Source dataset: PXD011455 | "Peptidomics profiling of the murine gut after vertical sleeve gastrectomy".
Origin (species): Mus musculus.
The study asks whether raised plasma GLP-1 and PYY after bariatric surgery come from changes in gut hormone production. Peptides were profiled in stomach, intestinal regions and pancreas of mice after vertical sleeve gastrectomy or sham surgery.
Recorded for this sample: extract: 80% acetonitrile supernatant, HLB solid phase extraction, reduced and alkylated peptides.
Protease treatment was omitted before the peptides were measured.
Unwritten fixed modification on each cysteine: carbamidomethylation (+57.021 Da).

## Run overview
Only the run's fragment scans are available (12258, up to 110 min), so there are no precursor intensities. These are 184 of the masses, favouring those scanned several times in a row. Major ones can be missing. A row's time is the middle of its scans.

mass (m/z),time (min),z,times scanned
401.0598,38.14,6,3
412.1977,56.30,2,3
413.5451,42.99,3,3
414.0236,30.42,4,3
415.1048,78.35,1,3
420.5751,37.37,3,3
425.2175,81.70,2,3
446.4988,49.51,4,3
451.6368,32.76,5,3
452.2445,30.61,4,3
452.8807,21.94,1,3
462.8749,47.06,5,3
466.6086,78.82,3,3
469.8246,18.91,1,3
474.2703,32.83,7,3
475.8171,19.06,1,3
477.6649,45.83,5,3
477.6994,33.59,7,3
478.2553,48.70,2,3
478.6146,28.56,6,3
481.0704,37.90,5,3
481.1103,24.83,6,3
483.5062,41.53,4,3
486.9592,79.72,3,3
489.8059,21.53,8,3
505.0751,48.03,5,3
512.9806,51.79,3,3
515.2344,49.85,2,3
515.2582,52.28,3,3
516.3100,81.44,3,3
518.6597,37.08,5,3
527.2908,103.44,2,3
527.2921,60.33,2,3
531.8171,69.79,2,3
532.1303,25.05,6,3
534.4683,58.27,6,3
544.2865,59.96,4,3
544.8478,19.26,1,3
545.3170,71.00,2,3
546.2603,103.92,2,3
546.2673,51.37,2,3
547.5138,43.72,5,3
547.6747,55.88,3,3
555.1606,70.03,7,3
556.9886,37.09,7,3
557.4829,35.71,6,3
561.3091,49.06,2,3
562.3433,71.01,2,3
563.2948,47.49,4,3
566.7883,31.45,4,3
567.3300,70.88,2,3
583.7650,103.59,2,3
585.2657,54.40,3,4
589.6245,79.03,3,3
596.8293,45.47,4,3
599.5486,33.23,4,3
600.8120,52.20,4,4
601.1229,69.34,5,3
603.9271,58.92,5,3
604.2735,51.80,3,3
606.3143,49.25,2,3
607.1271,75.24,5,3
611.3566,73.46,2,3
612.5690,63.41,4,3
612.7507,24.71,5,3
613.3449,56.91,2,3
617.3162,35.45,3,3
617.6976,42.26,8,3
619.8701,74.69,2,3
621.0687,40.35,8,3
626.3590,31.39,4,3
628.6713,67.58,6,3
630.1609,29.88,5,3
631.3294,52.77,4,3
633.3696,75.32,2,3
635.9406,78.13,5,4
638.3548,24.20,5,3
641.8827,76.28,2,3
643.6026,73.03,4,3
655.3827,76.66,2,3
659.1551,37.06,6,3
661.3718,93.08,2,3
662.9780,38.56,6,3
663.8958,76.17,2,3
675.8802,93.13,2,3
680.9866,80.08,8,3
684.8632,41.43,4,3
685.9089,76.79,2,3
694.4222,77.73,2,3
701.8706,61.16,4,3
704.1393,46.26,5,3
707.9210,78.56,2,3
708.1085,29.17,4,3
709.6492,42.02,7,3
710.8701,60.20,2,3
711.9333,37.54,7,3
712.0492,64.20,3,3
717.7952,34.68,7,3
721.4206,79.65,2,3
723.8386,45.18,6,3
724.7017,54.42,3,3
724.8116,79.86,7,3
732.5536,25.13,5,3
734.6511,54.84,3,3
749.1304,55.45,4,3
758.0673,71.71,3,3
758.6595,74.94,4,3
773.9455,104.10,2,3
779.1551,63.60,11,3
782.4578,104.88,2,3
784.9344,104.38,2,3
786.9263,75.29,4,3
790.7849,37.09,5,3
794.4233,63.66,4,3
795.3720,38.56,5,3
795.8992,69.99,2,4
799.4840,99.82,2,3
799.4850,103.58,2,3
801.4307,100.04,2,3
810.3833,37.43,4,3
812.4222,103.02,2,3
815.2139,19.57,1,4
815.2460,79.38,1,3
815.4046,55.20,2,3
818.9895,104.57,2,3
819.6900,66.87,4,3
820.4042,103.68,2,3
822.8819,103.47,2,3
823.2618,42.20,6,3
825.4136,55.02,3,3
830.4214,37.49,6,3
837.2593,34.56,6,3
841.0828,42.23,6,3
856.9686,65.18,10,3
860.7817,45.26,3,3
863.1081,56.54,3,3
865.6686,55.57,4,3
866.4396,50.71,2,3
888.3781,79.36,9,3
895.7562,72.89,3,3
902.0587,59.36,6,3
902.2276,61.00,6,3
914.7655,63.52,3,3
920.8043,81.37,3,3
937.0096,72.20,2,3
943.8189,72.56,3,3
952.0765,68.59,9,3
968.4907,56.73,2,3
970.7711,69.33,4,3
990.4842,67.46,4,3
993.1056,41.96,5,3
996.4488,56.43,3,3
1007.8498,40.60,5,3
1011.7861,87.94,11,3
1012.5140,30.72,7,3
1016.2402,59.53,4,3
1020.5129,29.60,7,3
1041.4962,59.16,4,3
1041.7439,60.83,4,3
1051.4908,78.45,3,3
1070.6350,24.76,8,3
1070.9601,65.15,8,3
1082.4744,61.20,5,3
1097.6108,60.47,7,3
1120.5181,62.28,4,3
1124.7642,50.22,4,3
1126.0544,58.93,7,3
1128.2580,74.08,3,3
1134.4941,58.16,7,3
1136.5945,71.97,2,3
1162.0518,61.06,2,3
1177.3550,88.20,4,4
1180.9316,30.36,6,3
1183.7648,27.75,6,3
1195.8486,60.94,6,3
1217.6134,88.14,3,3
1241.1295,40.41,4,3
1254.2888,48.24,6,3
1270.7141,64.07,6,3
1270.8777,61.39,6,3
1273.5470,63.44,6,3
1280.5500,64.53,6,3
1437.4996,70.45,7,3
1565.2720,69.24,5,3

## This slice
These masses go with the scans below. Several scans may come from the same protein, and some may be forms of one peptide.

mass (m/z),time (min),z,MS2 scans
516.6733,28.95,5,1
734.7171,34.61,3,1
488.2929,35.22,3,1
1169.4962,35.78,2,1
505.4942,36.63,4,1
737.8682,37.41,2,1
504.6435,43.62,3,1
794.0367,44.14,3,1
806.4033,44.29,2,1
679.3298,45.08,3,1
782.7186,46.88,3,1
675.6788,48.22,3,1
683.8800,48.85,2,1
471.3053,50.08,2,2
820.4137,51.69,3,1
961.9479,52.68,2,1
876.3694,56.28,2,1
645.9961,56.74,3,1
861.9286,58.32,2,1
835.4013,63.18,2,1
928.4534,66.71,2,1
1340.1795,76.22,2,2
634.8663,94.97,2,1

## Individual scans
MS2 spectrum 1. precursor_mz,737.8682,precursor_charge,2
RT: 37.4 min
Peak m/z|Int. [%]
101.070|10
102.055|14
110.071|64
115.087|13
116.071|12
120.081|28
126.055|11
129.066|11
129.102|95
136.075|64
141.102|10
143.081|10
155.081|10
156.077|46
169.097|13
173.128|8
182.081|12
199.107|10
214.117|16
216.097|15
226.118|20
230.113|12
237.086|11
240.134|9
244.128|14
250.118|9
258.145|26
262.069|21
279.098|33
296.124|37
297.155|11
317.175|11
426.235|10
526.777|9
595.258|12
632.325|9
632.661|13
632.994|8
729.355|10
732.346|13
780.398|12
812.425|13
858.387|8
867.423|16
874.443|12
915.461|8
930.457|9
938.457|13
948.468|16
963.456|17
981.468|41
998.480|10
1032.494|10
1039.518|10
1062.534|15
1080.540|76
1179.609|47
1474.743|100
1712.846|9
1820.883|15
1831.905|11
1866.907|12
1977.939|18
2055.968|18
Peptide call: AATASQLHSNVVNY
Confidence: confident, 99%
Could also be: none close
Peak labels: Imm-Q 101.07 | Imm-H 110.07 | a2+ 115.09 | Imm-Y 136.08 | b2+ 143.08 | y1+ 182.08 | b3-H2O+ 226.12 | b3+ 244.13 | y2-NH3+ 279.10 | y2+ 296.12 | b4-H2O+ 297.16 | parent-NH3++ 729.36 | b8+ 780.40 | b9+ 867.42 | b10-H2O+ 963.46 | b10+ 981.47 | b11-H2O+ 1062.53 | b11+ 1080.54 | b12+ 1179.61

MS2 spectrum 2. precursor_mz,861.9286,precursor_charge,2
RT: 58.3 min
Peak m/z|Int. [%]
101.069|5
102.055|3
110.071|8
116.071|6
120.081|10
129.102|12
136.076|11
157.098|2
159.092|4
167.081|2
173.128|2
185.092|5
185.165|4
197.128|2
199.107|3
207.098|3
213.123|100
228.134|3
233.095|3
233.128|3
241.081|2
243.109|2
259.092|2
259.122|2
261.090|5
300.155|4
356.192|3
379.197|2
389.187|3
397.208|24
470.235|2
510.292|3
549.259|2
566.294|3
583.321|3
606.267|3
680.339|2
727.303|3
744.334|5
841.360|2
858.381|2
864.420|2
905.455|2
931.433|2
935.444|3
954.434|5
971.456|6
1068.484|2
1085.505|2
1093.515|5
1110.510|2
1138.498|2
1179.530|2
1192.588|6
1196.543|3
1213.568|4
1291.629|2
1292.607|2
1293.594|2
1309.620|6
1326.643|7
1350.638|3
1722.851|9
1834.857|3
Peptide call: MEQQNLNLNQIPSPP
Confidence: confident, 99%
Could also be: none close
Peak labels: Imm-E 102.06 | y1+ 116.07 | internal-PS-CO 157.10 | internal-PS-H2O 167.08 | internal-PS 185.09 | y2+ 213.12 | internal-NL 228.13 | a2+ 233.10 | internal-QN 243.11 | b2+ 261.09 | y3+ 300.16 | internal-QNL 356.19 | y4-H2O+ 379.20 | y4+ 397.21 | internal-QNLN 470.24 | y5+ 510.29 | b6-NH3+ 727.30 | b6+ 744.33 | b7+ 858.38 | b8-NH3+ 954.43 | b8+ 971.46 | b9-NH3+ 1068.48 | b9+ 1085.51 | b10-NH3+ 1196.54 | b10+ 1213.57 | b11-NH3+ 1309.62 | b11+ 1326.64 | parent+ 1722.85

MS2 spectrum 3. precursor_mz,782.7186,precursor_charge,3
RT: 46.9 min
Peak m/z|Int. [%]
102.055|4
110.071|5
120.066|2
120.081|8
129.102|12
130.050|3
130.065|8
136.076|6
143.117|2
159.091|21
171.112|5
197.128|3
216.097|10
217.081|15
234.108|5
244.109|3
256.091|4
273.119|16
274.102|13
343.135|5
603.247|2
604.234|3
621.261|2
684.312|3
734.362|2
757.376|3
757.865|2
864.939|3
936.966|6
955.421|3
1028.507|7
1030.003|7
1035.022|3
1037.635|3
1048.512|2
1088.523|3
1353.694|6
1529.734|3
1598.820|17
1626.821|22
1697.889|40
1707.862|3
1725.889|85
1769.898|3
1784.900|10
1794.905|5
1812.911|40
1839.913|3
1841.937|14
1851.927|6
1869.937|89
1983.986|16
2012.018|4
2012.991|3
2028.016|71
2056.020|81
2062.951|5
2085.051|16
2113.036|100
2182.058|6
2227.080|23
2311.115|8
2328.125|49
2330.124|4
Peptide call: VALPRSCPSAGTRCLVSGWGNT
Confidence: confident, 99%
Could also be: none close
Peak labels: y1-H2O+ 102.06 | y1+ 120.07 | a2+ 143.12 | Imm-W 159.09 | b2+ 171.11 | y2-H2O+ 216.10 | y2-NH3+ 217.08 | y2+ 234.11 | internal-GW 244.11 | y3-H2O+ 273.12 | y3-NH3+ 274.10 | y6-H2O+ 603.25 | y6-NH3+ 604.23 | y6+ 621.26 | b14++ 757.38 | b19++ 1028.51 | b20-NH3++ 1048.51 | y20++ 1088.52 | b13+ 1353.69 | a15+ 1598.82 | b15+ 1626.82 | a16+ 1697.89 | b16-H2O+ 1707.86 | b16+ 1725.89 | b17-H2O+ 1794.91 | b17+ 1812.91 | a18+ 1841.94 | b18-H2O+ 1851.93 | b18+ 1869.94 | a19+ 2028.02 | b19+ 2056.02 | y19+ 2062.95 | a20+ 2085.05 | b20+ 2113.04 | b21+ 2227.08

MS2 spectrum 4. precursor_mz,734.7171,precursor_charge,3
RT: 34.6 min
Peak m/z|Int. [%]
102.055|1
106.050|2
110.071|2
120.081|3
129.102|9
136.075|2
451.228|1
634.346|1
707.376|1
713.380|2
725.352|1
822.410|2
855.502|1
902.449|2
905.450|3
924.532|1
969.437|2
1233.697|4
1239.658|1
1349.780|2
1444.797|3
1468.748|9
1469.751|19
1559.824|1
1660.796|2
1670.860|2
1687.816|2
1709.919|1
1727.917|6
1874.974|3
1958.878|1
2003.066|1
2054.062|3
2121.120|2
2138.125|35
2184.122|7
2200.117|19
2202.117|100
Peptide call: [+42.0106]-SIRVTQKSYKM[+15.9949]STSGPRAF
Confidence: probable, 90%
Could also be: none close
Peak labels: a1+ 102.06 | Imm-F 120.08 | Imm-Y 136.08 | parent-CH4SO+++ 713.38 | y8+ 822.41 | b7+ 855.50 | y16++ 902.45 | b16++ 905.45 | b8-H2O+ 924.53 | y9+ 969.44 | b10+ 1233.70 | y15-NH3+ 1687.82 | parent+ 2202.12

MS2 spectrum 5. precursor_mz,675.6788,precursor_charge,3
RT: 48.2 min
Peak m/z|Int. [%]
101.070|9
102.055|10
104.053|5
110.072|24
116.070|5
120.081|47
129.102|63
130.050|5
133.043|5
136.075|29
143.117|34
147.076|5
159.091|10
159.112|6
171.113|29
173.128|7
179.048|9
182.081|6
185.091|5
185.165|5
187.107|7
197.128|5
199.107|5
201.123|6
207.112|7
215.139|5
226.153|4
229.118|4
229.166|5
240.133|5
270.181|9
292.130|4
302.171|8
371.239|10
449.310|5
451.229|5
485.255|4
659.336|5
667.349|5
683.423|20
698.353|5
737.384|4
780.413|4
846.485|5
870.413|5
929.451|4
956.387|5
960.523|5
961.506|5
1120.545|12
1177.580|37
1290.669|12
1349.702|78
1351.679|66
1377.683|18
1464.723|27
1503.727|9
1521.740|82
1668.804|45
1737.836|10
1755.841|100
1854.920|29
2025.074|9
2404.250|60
Peptide call: GIVSFGSSLGCNYPRKPSV
Confidence: confident, 99%
Could also be: none close
Peak labels: Imm-F 120.08 | Imm-C(cam) 133.04 | Imm-Y 136.08 | a2+ 143.12 | b2+ 171.11 | internal-SL-CO 173.13 | internal-PS 185.09 | y2-H2O+ 187.11 | internal-SL 201.12 | internal-KP 226.15 | b3+ 270.18 | internal-SFG 292.13 | y3+ 302.17 | y6+ 683.42 | y7+ 846.49 | y8+ 960.52 | y9+ 1120.55 | y10+ 1177.58 | y11+ 1290.67 | y12+ 1377.68 | y13+ 1464.72 | y14-H2O+ 1503.73 | y14+ 1521.74 | y15+ 1668.80 | y16-H2O+ 1737.84 | y16+ 1755.84 | y17+ 1854.92

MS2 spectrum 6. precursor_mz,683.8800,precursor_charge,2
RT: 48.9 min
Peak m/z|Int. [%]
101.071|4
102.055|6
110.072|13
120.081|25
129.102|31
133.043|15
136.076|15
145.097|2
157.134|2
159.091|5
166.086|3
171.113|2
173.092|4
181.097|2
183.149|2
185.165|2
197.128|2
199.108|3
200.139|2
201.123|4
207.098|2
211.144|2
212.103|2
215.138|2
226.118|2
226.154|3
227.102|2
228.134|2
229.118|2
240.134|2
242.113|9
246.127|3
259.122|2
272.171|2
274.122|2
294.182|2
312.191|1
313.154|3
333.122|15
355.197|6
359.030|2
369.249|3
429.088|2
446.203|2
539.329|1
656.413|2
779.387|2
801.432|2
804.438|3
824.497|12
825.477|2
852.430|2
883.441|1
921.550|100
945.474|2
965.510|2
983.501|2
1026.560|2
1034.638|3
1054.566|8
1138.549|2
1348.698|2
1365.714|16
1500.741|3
Peptide call: TACLPPAGTILPR
Confidence: confident, 99%
Could also be: none close
Peak labels: Imm-C(cam) 133.04 | a2+ 145.10 | b2+ 173.09 | internal-PAG 226.12 | y2+ 272.17 | b3+ 333.12 | b4+ 446.20 | y6+ 656.41 | y8+ 824.50 | y9+ 921.55 | y10+ 1034.64

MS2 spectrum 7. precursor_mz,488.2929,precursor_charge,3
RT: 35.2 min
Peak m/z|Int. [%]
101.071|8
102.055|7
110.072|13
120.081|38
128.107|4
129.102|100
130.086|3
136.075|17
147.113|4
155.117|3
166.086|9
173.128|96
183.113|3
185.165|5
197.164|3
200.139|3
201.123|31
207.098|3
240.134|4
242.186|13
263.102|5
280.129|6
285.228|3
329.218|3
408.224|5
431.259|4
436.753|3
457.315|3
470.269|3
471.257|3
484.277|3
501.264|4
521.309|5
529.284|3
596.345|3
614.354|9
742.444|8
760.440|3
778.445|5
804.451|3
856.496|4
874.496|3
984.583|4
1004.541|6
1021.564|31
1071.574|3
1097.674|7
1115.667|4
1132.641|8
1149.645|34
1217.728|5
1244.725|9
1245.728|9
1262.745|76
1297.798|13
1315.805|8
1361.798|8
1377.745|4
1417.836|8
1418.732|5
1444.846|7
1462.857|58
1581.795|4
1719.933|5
Peptide call: TVIKSGVEKLKNF
Confidence: confident, 99%
Could also be: none close
Peak labels: Imm-E 102.06 | Imm-F 120.08 | y1+ 166.09 | a2+ 173.13 | b2-H2O+ 183.11 | b2+ 201.12 | internal-IK 242.19 | y2-NH3+ 263.10 | y2+ 280.13 | internal-IKS 329.22 | y3+ 408.22 | y4+ 521.31 | y6-H2O+ 760.44 | y6+ 778.45 | y9-NH3+ 1004.54 | y9+ 1021.56 | y10-NH3+ 1132.64 | y11-H2O+ 1244.73 | y11-NH3+ 1245.73 | y11+ 1262.75 | parent+ 1462.86

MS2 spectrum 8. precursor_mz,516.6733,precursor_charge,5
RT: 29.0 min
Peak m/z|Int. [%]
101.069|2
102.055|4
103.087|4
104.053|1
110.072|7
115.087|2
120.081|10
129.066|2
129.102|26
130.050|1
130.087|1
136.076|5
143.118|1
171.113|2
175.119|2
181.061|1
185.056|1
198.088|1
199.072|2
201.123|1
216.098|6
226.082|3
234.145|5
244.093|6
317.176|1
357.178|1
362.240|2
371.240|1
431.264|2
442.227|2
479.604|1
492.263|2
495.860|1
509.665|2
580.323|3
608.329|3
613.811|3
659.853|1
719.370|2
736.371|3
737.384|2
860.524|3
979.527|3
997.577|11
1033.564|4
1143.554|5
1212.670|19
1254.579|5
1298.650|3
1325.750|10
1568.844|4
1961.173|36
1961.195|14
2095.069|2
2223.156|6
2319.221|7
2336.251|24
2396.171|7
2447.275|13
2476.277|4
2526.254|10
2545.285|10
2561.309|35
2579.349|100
Peptide call: NEIKNHFQDQISQHGKEAIKSK
Confidence: confident, 99%
Could also be: none close
Peak labels: Imm-E 102.06 | Imm-H 110.07 | Imm-F 120.08 | y1-H2O+ 129.10 | y1-NH3+ 130.09 | a2+ 216.10 | b2-H2O+ 226.08 | y2+ 234.15 | b2+ 244.09 | b3+ 357.18 | y3+ 362.24 | b7++ 442.23 | b6+ 736.37 | y8+ 860.52 | y9+ 997.58 | y11+ 1212.67 | b10+ 1254.58 | y12+ 1325.75 | y14+ 1568.84 | y18+ 2095.07 | y19+ 2223.16 | y20-NH3+ 2319.22 | y20+ 2336.25 | y21-H2O+ 2447.28 | parent+ 2579.35

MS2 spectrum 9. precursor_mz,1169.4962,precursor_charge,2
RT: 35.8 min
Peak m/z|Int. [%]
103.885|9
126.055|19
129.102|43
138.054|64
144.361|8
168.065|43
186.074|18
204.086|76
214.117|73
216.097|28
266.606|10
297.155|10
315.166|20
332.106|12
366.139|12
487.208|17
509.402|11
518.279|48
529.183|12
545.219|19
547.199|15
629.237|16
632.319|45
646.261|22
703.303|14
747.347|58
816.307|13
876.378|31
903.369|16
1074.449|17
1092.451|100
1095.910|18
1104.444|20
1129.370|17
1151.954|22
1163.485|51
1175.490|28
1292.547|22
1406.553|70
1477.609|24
Peptide call: VNTDDTNTANEASEEDNKEEL
Confidence: confident, 99%
Could also be: none close
Peak labels: b2+ 214.12 | internal-NT 216.10 | b3-H2O+ 297.16 | b3+ 315.17 | internal-TDD 332.11 | internal-EDNK 487.21 | y4+ 518.28 | b5+ 545.22 | b6-NH3+ 629.24 | y5+ 632.32 | b6+ 646.26 | y6+ 747.35 | y7+ 876.38 | y9-H2O+ 1074.45 | y9+ 1092.45 | y10+ 1163.49 | b11+ 1175.49 | y11+ 1292.55 | y13+ 1477.61

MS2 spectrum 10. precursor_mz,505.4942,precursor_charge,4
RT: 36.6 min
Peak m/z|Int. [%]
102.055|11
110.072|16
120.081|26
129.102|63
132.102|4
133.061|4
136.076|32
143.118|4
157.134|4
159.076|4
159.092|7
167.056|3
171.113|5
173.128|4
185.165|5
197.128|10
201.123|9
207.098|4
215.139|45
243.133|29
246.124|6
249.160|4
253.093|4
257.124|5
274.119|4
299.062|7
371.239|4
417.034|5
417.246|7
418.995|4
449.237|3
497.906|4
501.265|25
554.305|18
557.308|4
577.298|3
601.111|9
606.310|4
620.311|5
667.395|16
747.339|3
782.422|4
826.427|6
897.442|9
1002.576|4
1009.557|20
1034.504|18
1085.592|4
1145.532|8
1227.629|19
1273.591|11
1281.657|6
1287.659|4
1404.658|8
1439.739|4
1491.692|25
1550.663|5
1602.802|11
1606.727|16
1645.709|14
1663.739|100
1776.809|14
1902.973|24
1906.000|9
Peptide call: LEIGDSNQQHDDIHERL
Confidence: confident, 99%
Could also be: none close
Peak labels: Imm-E 102.06 | Imm-H 110.07 | y1+ 132.10 | internal-IG-CO 143.12 | internal-IG 171.11 | a2+ 215.14 | b2+ 243.13 | internal-HD 253.09 | internal-QQ 257.12 | y3+ 417.25 | y12+++ 497.91 | y4+ 554.31 | y5+ 667.40 | y6+ 782.42 | y7+ 897.44 | y8+ 1034.50 | y9-NH3+ 1145.53 | y10-NH3+ 1273.59 | y11+ 1404.66 | y12+ 1491.69 | y13+ 1606.73 | y14-H2O+ 1645.71 | y14+ 1663.74 | y15+ 1776.81

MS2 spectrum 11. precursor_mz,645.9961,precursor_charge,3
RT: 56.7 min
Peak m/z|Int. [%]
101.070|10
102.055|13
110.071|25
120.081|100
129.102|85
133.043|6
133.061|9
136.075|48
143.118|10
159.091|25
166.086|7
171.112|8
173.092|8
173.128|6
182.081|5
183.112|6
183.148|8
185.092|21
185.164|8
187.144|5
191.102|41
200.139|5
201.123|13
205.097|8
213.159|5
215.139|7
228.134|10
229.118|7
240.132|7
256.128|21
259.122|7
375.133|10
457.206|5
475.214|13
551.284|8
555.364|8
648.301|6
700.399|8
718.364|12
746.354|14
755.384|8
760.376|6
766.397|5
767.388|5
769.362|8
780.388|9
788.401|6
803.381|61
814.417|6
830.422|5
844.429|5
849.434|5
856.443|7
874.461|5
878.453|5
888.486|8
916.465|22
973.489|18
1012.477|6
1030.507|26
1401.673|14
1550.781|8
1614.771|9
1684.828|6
Peptide call: RGSMGTGVGLGGFGGAGVGGITA
Confidence: probable, 90%
Could also be: none close
Peak labels: Imm-F 120.08 | y2-H2O+ 173.09 | y2+ 191.10 | internal-GLG 228.13 | a8+ 718.36 | b8+ 746.35 | b9+ 803.38 | b10+ 916.47 | b11+ 973.49 | b12+ 1030.51 | b17-H2O+ 1401.67 | b20-H2O+ 1614.77

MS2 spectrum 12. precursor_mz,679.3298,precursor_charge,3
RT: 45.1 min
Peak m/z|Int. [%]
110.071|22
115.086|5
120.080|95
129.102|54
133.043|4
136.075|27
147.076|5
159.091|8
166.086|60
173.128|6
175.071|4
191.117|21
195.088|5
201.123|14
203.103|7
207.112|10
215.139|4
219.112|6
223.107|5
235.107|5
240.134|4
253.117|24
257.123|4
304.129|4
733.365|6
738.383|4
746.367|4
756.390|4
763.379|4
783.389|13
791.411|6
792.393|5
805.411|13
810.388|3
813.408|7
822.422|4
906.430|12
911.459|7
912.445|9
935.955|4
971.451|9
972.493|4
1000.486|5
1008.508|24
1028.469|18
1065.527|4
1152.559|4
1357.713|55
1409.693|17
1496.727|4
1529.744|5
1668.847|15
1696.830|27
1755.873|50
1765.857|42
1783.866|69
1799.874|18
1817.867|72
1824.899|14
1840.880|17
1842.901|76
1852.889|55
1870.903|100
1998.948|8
Peptide call: AFSSRSFTSGPGARISSSSF
Confidence: confident, 99%
Could also be: none close
Peak labels: Imm-F 120.08 | internal-SS-CO 147.08 | y1+ 166.09 | internal-IS-CO 173.13 | internal-SS 175.07 | a2+ 191.12 | internal-IS 201.12 | b2+ 219.11 | y2-H2O+ 235.11 | y2+ 253.12 | b7+ 783.39 | b16++ 805.41 | y16-H2O++ 813.41 | y16++ 822.42 | y9+ 911.46 | b19++ 935.96 | b9+ 971.45 | a10+ 1000.49 | y10+ 1008.51 | b10+ 1028.47 | y11+ 1065.53 | y12+ 1152.56 | b14+ 1409.69 | a17+ 1668.85 | b17+ 1696.83 | a18+ 1755.87 | b18-H2O+ 1765.86 | b18+ 1783.87 | y18-H2O+ 1799.87 | y18+ 1817.87 | a19+ 1842.90 | b19-H2O+ 1852.89 | b19+ 1870.90

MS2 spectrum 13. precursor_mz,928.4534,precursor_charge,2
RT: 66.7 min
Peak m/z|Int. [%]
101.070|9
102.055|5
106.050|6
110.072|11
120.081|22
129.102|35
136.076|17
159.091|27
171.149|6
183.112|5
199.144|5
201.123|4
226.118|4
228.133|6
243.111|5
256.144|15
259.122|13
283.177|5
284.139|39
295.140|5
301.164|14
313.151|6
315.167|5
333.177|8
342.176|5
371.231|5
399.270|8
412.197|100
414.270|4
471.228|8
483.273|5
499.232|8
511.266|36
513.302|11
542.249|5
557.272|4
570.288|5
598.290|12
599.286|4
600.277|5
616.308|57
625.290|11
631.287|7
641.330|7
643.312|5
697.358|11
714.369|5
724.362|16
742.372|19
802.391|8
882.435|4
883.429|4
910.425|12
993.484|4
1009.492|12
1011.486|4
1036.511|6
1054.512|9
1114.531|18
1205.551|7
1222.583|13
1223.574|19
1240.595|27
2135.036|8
Peptide call: VVGGQEATPNTWPWQVS
Confidence: confident, 99%
Could also be: none close
Peak labels: Imm-Q 101.07 | Imm-E 102.06 | y1+ 106.05 | Imm-W 159.09 | a2+ 171.15 | b2+ 199.14 | internal-TPN-H2O 295.14 | internal-TPN 313.15 | y3-H2O+ 315.17 | y3+ 333.18 | internal-VGGQ 342.18 | internal-PWQ 412.20 | internal-PNTW 499.23 | internal-PWQV 511.27 | b6+ 570.29 | y5-NH3+ 599.29 | y5+ 616.31 | b7+ 641.33 | b8-H2O+ 724.36 | b8+ 742.37 | y6+ 802.39 | b11-H2O+ 1036.51 | b11+ 1054.51 | y9+ 1114.53 | b12-H2O+ 1222.58 | b12-NH3+ 1223.57 | b12+ 1240.60

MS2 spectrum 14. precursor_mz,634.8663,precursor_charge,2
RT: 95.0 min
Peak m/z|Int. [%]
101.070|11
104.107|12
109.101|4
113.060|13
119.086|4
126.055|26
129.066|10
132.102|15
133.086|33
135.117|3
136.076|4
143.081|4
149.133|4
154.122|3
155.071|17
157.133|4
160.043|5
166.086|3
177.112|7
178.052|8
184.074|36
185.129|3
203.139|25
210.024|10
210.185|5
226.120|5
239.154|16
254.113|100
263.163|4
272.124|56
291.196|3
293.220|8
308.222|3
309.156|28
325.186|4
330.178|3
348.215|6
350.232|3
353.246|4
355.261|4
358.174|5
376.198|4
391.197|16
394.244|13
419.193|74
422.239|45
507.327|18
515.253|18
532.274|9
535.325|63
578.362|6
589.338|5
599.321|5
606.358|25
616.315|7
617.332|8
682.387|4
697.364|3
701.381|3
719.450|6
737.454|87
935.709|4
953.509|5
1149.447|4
Peptide call: [+42.0106]-TQFLPPNLLAL
Confidence: confident, 99%
Could also be: none close
Peak labels: Imm-Q 101.07 | y1+ 132.10 | y2-H2O+ 185.13 | y2+ 203.14 | b2-H2O+ 254.11 | b2+ 272.12 | internal-PPN 309.16 | internal-PNL 325.19 | a3+ 391.20 | b3+ 419.19 | internal-LPPN 422.24 | b4-NH3+ 515.25 | b4+ 532.27 | internal-PPNLL 535.33 | internal-PPNLLA 606.36 | y7+ 737.45 | b8+ 953.51

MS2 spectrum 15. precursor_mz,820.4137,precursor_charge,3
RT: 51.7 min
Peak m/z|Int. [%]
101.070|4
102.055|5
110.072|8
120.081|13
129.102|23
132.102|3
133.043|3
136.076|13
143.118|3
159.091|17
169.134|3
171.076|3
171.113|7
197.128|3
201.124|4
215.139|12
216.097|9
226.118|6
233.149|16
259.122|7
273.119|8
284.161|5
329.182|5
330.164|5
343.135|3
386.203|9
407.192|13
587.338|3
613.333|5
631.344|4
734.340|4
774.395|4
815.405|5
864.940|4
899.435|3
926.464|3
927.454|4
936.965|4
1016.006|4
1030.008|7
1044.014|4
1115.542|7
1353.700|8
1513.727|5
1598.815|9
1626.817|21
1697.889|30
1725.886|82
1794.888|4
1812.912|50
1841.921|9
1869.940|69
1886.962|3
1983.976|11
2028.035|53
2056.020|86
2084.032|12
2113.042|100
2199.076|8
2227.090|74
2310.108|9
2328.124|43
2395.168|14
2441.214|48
Against scan 3, this peptide measures about 113.09 Da heavier. The peaks in common include scan 3's b13+, b15+, b16+, b17+, b18+, b19+, b20+ and b21+. Moved by the same mass: that scan's y1+ to 233.15 (y2+ here), y6+ to 734.34 (y7+ here).
Peptide call: VALPRSCPSAGTRCLVSGWGNTL
Confidence: confident, 99%
Could also be: none close
Peak labels: y1+ 132.10 | Imm-C(cam) 133.04 | a2+ 143.12 | Imm-W 159.09 | b2+ 171.11 | y2-H2O+ 215.14 | internal-NT 216.10 | y2+ 233.15 | internal-GNT 273.12 | y3-H2O+ 329.18 | y3-NH3+ 330.16 | y4-H2O+ 386.20 | y7+ 734.34 | y8-H2O+ 815.41 | b18-H2O++ 926.46 | b13+ 1353.70 | b14+ 1513.73 | a15+ 1598.82 | b15+ 1626.82 | a16+ 1697.89 | b16+ 1725.89 | b17+ 1812.91 | b18+ 1869.94 | a19+ 2028.04 | b19+ 2056.02 | b20+ 2113.04 | a21+ 2199.08 | b21+ 2227.09 | b22-H2O+ 2310.11 | b22+ 2328.12

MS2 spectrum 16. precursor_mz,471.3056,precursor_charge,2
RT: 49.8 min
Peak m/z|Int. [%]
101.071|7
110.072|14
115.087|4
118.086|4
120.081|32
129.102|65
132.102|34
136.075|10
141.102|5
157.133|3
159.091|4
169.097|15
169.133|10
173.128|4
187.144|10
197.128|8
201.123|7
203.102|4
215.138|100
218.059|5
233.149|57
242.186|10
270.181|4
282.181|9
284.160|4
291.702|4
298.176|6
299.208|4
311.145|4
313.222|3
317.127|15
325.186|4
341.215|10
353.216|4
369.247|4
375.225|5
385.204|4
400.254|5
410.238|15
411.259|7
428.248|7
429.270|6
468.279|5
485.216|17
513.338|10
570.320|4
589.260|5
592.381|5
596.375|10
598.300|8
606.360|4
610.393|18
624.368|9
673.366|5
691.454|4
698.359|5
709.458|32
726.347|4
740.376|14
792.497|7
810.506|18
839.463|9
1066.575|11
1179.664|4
Peptide call: IKLASPVTL
Confidence: probable, 90%
Could also be: none close
Peak labels: y1+ 132.10 | internal-PV-CO 169.13 | internal-VT-CO 173.13 | internal-PV 197.13 | internal-VT 201.12 | y2-H2O+ 215.14 | y2+ 233.15 | b2+ 242.19 | internal-SPV 284.16 | internal-PVT 298.18 | internal-KLA 313.22 | internal-KLAS 400.25 | y4-H2O+ 411.26 | y4+ 429.27 | b5+ 513.34 | b6-H2O+ 592.38 | b6+ 610.39 | b7-H2O+ 691.45 | b7+ 709.46 | b8-H2O+ 792.50 | b8+ 810.51

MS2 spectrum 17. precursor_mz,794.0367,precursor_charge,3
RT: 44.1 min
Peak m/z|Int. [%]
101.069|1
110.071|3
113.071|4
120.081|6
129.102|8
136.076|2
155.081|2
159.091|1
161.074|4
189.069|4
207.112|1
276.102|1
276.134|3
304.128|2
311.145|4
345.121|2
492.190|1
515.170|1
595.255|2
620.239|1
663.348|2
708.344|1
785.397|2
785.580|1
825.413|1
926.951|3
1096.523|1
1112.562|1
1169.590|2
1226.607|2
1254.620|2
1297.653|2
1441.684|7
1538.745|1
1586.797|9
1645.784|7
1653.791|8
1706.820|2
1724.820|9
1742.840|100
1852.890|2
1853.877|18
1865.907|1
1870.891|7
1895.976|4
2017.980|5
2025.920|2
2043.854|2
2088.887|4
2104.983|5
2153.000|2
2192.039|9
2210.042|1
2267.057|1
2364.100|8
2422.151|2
Peptide call: GMSSFQPGFGSAGGSNTFSRTTKA
Confidence: probable, 90%
Could also be: none close
Peak labels: Imm-F 120.08 | internal-PG 155.08 | a2+ 161.07 | b2+ 189.07 | b3+ 276.10 | internal-FQ 276.13 | b4-H2O+ 345.12 | b5-H2O+ 492.19 | b6-H2O+ 620.24 | y19-H2O++ 926.95 | y22++ 1096.52 | y10+ 1112.56 | y11+ 1169.59 | y12+ 1226.61 | y13+ 1297.65 | y15+ 1441.68 | y17+ 1645.78 | y18-H2O+ 1724.82 | y18+ 1742.84 | y19-H2O+ 1852.89 | y19-NH3+ 1853.88 | y19+ 1870.89 | y20+ 2017.98 | y21+ 2104.98 | y22+ 2192.04

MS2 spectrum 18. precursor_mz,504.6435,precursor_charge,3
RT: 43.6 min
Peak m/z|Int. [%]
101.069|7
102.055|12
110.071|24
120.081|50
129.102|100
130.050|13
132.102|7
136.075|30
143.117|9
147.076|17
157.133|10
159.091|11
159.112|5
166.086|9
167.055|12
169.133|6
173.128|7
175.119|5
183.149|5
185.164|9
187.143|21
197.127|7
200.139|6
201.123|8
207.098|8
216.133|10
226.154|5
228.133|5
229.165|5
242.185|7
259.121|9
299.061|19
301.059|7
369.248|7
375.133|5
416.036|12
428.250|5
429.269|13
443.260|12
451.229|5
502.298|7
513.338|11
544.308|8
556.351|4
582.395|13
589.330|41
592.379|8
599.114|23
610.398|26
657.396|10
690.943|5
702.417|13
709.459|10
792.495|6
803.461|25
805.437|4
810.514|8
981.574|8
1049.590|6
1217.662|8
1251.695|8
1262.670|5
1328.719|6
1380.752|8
Relative to scan 16, the neutral mass is about 570.31 Da heavier. The peaks in common include scan 16's b2+, b5+, b6+, b7+ and b8+. Shifted by that mass: that scan's y1+ to 702.42 (y6+ here), y2+ to 803.46 (y7+ here).
Peptide call: IKLASPVTLSKNIQ
Confidence: confident, 98%
Could also be: none close
Peak labels: y1-NH3+ 130.05 | y1+ 147.08 | b3-H2O++ 169.13 | b2+ 242.19 | y8-NH3++ 443.26 | y4+ 502.30 | b5+ 513.34 | a6+ 582.40 | y5+ 589.33 | b6-H2O+ 592.38 | b6+ 610.40 | y6+ 702.42 | b7+ 709.46 | b8-H2O+ 792.50 | y7+ 803.46 | b8+ 810.51 | y9-H2O+ 981.57

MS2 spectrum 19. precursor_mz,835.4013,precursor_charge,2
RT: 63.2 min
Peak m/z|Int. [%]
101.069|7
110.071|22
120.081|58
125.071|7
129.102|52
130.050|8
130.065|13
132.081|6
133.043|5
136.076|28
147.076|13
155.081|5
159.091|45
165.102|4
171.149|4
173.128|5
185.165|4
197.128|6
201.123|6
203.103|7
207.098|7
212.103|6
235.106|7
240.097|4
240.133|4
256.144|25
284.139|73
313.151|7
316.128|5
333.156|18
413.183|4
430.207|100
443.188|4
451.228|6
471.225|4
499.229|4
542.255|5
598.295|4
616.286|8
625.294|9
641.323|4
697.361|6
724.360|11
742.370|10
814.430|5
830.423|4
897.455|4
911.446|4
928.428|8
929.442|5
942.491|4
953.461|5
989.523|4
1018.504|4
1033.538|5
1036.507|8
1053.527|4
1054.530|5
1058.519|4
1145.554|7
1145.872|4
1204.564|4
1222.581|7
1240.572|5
Against scan 13, the neutral mass is about 186.10 Da lighter. Recurring here: that scan's b7+ and b8+. Moved by the same mass: that scan's y3+ to 147.08 (y1+ here), y5+ to 430.21 (y3+ here), y6+ to 616.29 (y4+ here), y9+ to 928.43 (y7+ here).
Peptide call: VVGGQEATPNTWPWQ
Confidence: confident, 99%
Could also be: none close
Peak labels: Imm-Q 101.07 | y1-NH3+ 130.05 | y1+ 147.08 | Imm-W 159.09 | a2+ 171.15 | internal-TPN 313.15 | y2-NH3+ 316.13 | y2+ 333.16 | y3-NH3+ 413.18 | y3+ 430.21 | internal-PNTW 499.23 | y4+ 616.29 | b7+ 641.32 | b8-H2O+ 724.36 | b8+ 742.37 | y7+ 928.43 | b10+ 953.46 | b11-H2O+ 1036.51 | b12-H2O+ 1222.58

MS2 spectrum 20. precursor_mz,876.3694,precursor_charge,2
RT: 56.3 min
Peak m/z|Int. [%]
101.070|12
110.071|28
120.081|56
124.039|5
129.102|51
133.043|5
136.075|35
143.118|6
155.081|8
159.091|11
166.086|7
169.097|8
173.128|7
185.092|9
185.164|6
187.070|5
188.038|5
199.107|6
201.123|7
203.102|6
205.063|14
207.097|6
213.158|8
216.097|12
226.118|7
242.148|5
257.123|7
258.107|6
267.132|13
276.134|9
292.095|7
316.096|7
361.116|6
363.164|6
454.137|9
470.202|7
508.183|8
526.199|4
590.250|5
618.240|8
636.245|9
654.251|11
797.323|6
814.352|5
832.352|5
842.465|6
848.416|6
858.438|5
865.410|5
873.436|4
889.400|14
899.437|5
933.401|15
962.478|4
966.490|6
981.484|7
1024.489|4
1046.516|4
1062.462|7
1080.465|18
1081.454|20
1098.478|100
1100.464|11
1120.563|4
Peptide call: GM[+15.9949]SSFQPGFGSAGGSNTF
Confidence: probable, 90%
Could also be: none close
Peak labels: Imm-Q 101.07 | Imm-F 120.08 | y1+ 166.09 | b2+ 205.06 | internal-GSA 216.10 | y2+ 267.13 | b3+ 292.10 | b4-H2O+ 361.12 | y3-H2O+ 363.16 | b5-H2O+ 508.18 | b5+ 526.20 | b6-CH4SO+ 590.25 | b6-H2O+ 636.25 | b6+ 654.25 | y12-H2O+ 1080.47 | y12+ 1098.48

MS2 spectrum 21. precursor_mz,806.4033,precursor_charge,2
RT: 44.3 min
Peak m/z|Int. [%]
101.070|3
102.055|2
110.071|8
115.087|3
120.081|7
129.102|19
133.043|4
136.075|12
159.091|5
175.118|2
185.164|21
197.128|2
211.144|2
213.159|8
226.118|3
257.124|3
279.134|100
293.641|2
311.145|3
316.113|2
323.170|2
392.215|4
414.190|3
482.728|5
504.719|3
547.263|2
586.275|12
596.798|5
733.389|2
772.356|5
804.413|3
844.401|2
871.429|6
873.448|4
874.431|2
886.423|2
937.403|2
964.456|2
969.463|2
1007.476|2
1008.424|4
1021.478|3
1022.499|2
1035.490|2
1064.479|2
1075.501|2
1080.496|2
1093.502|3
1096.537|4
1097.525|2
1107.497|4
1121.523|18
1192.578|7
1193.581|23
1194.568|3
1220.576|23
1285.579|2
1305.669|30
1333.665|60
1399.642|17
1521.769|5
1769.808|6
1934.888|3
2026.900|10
Peptide call: IVGGYTCQRNALPY
Confidence: confident, 99%
Could also be: none close
Peak labels: Imm-Q 101.07 | Imm-C(cam) 133.04 | Imm-Y 136.08 | a2+ 185.16 | internal-LP 211.14 | b2+ 213.16 | y2+ 279.13 | y3+ 392.22 | y6+ 733.39 | y8+ 1021.48 | b9+ 1035.49 | a11+ 1192.58 | b11+ 1220.58 | y10+ 1285.58 | a12+ 1305.67 | b12+ 1333.67 | y12+ 1399.64

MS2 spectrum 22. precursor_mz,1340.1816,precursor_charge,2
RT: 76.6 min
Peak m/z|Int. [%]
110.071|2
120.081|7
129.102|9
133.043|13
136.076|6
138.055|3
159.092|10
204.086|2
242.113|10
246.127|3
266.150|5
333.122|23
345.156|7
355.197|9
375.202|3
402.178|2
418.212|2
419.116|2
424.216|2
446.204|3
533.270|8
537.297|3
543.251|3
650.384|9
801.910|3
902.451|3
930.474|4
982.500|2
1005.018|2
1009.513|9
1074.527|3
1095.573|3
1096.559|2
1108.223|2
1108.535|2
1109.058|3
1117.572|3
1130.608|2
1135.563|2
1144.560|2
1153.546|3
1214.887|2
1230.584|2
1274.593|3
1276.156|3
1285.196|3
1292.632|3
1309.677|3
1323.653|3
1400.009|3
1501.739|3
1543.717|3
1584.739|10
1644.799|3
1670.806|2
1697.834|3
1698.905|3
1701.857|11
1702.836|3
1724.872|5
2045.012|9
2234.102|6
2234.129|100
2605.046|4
Relative to scan 6, the neutral mass is about 1312.60 Da heavier. Recurring here: scan 6's b3+ and b4+. Moved by the same mass: scan 6's y9+ to 2234.13 (y20+ here).
Peptide call: TACLPPAGTILPRNYVCYVTGWGL
Confidence: probable, 90%
Could also be: none close
Peak labels: Imm-C(cam) 133.04 | Imm-Y 136.08 | Imm-W 159.09 | internal-PPA 266.15 | b3+ 333.12 | internal-ACL 345.16 | y3+ 375.20 | internal-TGWG 402.18 | a4+ 418.21 | internal-PPAGT 424.22 | b4+ 446.20 | y5+ 533.27 | internal-PPAGTI 537.30 | b5+ 543.25 | b10+ 982.50 | b11+ 1095.57 | y20-NH3++ 1109.06 | y20++ 1117.57 | b21-NH3++ 1144.56 | y13+ 1584.74 | y14+ 1697.83 | b16+ 1724.87 | y20+ 2234.13

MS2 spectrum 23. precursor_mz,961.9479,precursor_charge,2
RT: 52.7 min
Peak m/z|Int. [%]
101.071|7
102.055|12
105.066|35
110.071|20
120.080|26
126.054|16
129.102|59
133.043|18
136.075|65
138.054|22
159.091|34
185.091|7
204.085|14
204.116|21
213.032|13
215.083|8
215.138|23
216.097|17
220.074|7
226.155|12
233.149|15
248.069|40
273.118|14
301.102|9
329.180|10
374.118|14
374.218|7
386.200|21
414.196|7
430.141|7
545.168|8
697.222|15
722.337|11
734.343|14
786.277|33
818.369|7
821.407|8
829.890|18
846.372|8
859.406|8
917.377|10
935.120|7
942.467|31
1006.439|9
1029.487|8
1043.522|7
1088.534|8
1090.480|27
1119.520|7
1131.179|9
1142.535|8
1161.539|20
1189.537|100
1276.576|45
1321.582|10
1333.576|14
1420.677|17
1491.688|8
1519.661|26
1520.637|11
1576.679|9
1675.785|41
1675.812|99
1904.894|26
Compared with scan 15, the neutral mass is about 536.34 Da lighter. The peaks in common include scan 15's y2+ and y7+. Shifted by that mass: scan 15's b15+ to 1090.48 (b10+ here), b16+ to 1189.54 (b11+ here), b17+ to 1276.58 (b12+ here), b18+ to 1333.58 (b13+ here), b19+ to 1519.66 (b14+ here).
Peptide call: SCPSAGTRCLVSGWGNTL
Confidence: confident, 99%
Could also be: none close
Peak labels: Imm-C(cam) 133.04 | Imm-W 159.09 | internal-PS 185.09 | y2-H2O+ 215.14 | internal-NT 216.10 | a2+ 220.07 | y2+ 233.15 | b2+ 248.07 | internal-GNT 273.12 | y3-H2O+ 329.18 | y4-H2O+ 386.20 | internal-PSAGT 414.20 | y7+ 734.34 | y16-NH3++ 829.89 | y10-H2O+ 1088.53 | b10+ 1090.48 | a11+ 1161.54 | b11+ 1189.54 | b12+ 1276.58 | b13+ 1333.58 | y13+ 1420.68 | b14+ 1519.66 | b15+ 1576.68 | y16+ 1675.81

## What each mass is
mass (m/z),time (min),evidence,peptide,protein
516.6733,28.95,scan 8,NEIKNHFQDQISQHGKEAIKSK,RIKEN cDNA 5430401F13 gene (E9Q328)
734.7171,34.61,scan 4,[+42.0106]-SIRVTQKSYKM[+15.9949]STSGPRAF,Krt8 (or a close relative)
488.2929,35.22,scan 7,TVIKSGVEKLKNF,Mucl2
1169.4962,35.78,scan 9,VNTDDTNTANEASEEDNKEEL,Mucl2
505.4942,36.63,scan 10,LEIGDSNQQHDDIHERL,RIKEN cDNA 5430401F13 gene (E9Q328)
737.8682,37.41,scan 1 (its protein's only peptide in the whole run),AATASQLHSNVVNY,Rnpep (rests on one peptide)
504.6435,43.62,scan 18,IKLASPVTLSKNIQ,Cela2a
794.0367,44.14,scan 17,GMSSFQPGFGSAGGSNTFSRTTKA,Krt8 (or a close relative)
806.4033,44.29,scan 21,IVGGYTCQRNALPY,Prss3b
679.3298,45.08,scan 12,AFSSRSFTSGPGARISSSSF,Krt8 (or a close relative)
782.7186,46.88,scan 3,VALPRSCPSAGTRCLVSGWGNT,Prss3b
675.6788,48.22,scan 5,GIVSFGSSLGCNYPRKPSV,Cela2a
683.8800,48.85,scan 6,TACLPPAGTILPR,Cela2a
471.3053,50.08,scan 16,IKLASPVTL,Cela2a (or a close relative)
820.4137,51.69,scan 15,VALPRSCPSAGTRCLVSGWGNTL,Prss3b
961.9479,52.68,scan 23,SCPSAGTRCLVSGWGNTL,Prss3b
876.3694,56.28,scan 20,GM[+15.9949]SSFQPGFGSAGGSNTF,Krt8 (or a close relative)
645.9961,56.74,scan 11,RGSMGTGVGLGGFGGAGVGGITA,Krt8 (or a close relative)
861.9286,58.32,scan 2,MEQQNLNLNQIPSPP,Mucl3
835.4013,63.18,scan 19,VVGGQEATPNTWPWQ,Cela2a
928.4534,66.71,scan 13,VVGGQEATPNTWPWQVS,Cela2a
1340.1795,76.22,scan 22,TACLPPAGTILPRNYVCYVTGWGL,Cela2a
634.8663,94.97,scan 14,[+42.0106]-TQFLPPNLLAL,Snrnp70

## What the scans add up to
- Scans 3, 15, 21 and 23: 4 peptides of trypsin (Prss3b, Q9CPN9). These scans cover residues 25-38 and 127-149 of its 247 residues.
- Scans 4, 11, 12, 17 and 20: 5 peptides of Keratin, type II cytoskeletal 8 (Krt8, P11679). These scans cover residues 2-38, 49-71 and 444-467 of its 490 residues.
- Scans 5, 6, 13, 16, 18, 19 and 22: 7 peptides of Chymotrypsin-like elastase family member 2A (Cela2a, P05208). These scans cover residues 31-47, 127-164 and 235-253 of its 271 residues. 1 of the peptides could also come from a close relative.
- Scans 7 and 9: 2 peptides of Mucin-like protein 2 (Mucl2, P02815). These scans cover residues 66-86 and 122-134 of its 138 residues.
- Scans 8 and 10: 2 peptides of RIKEN cDNA 5430401F13 gene (5430401F13Rik, E9Q328). These scans cover residues 38-76 of its 175 residues.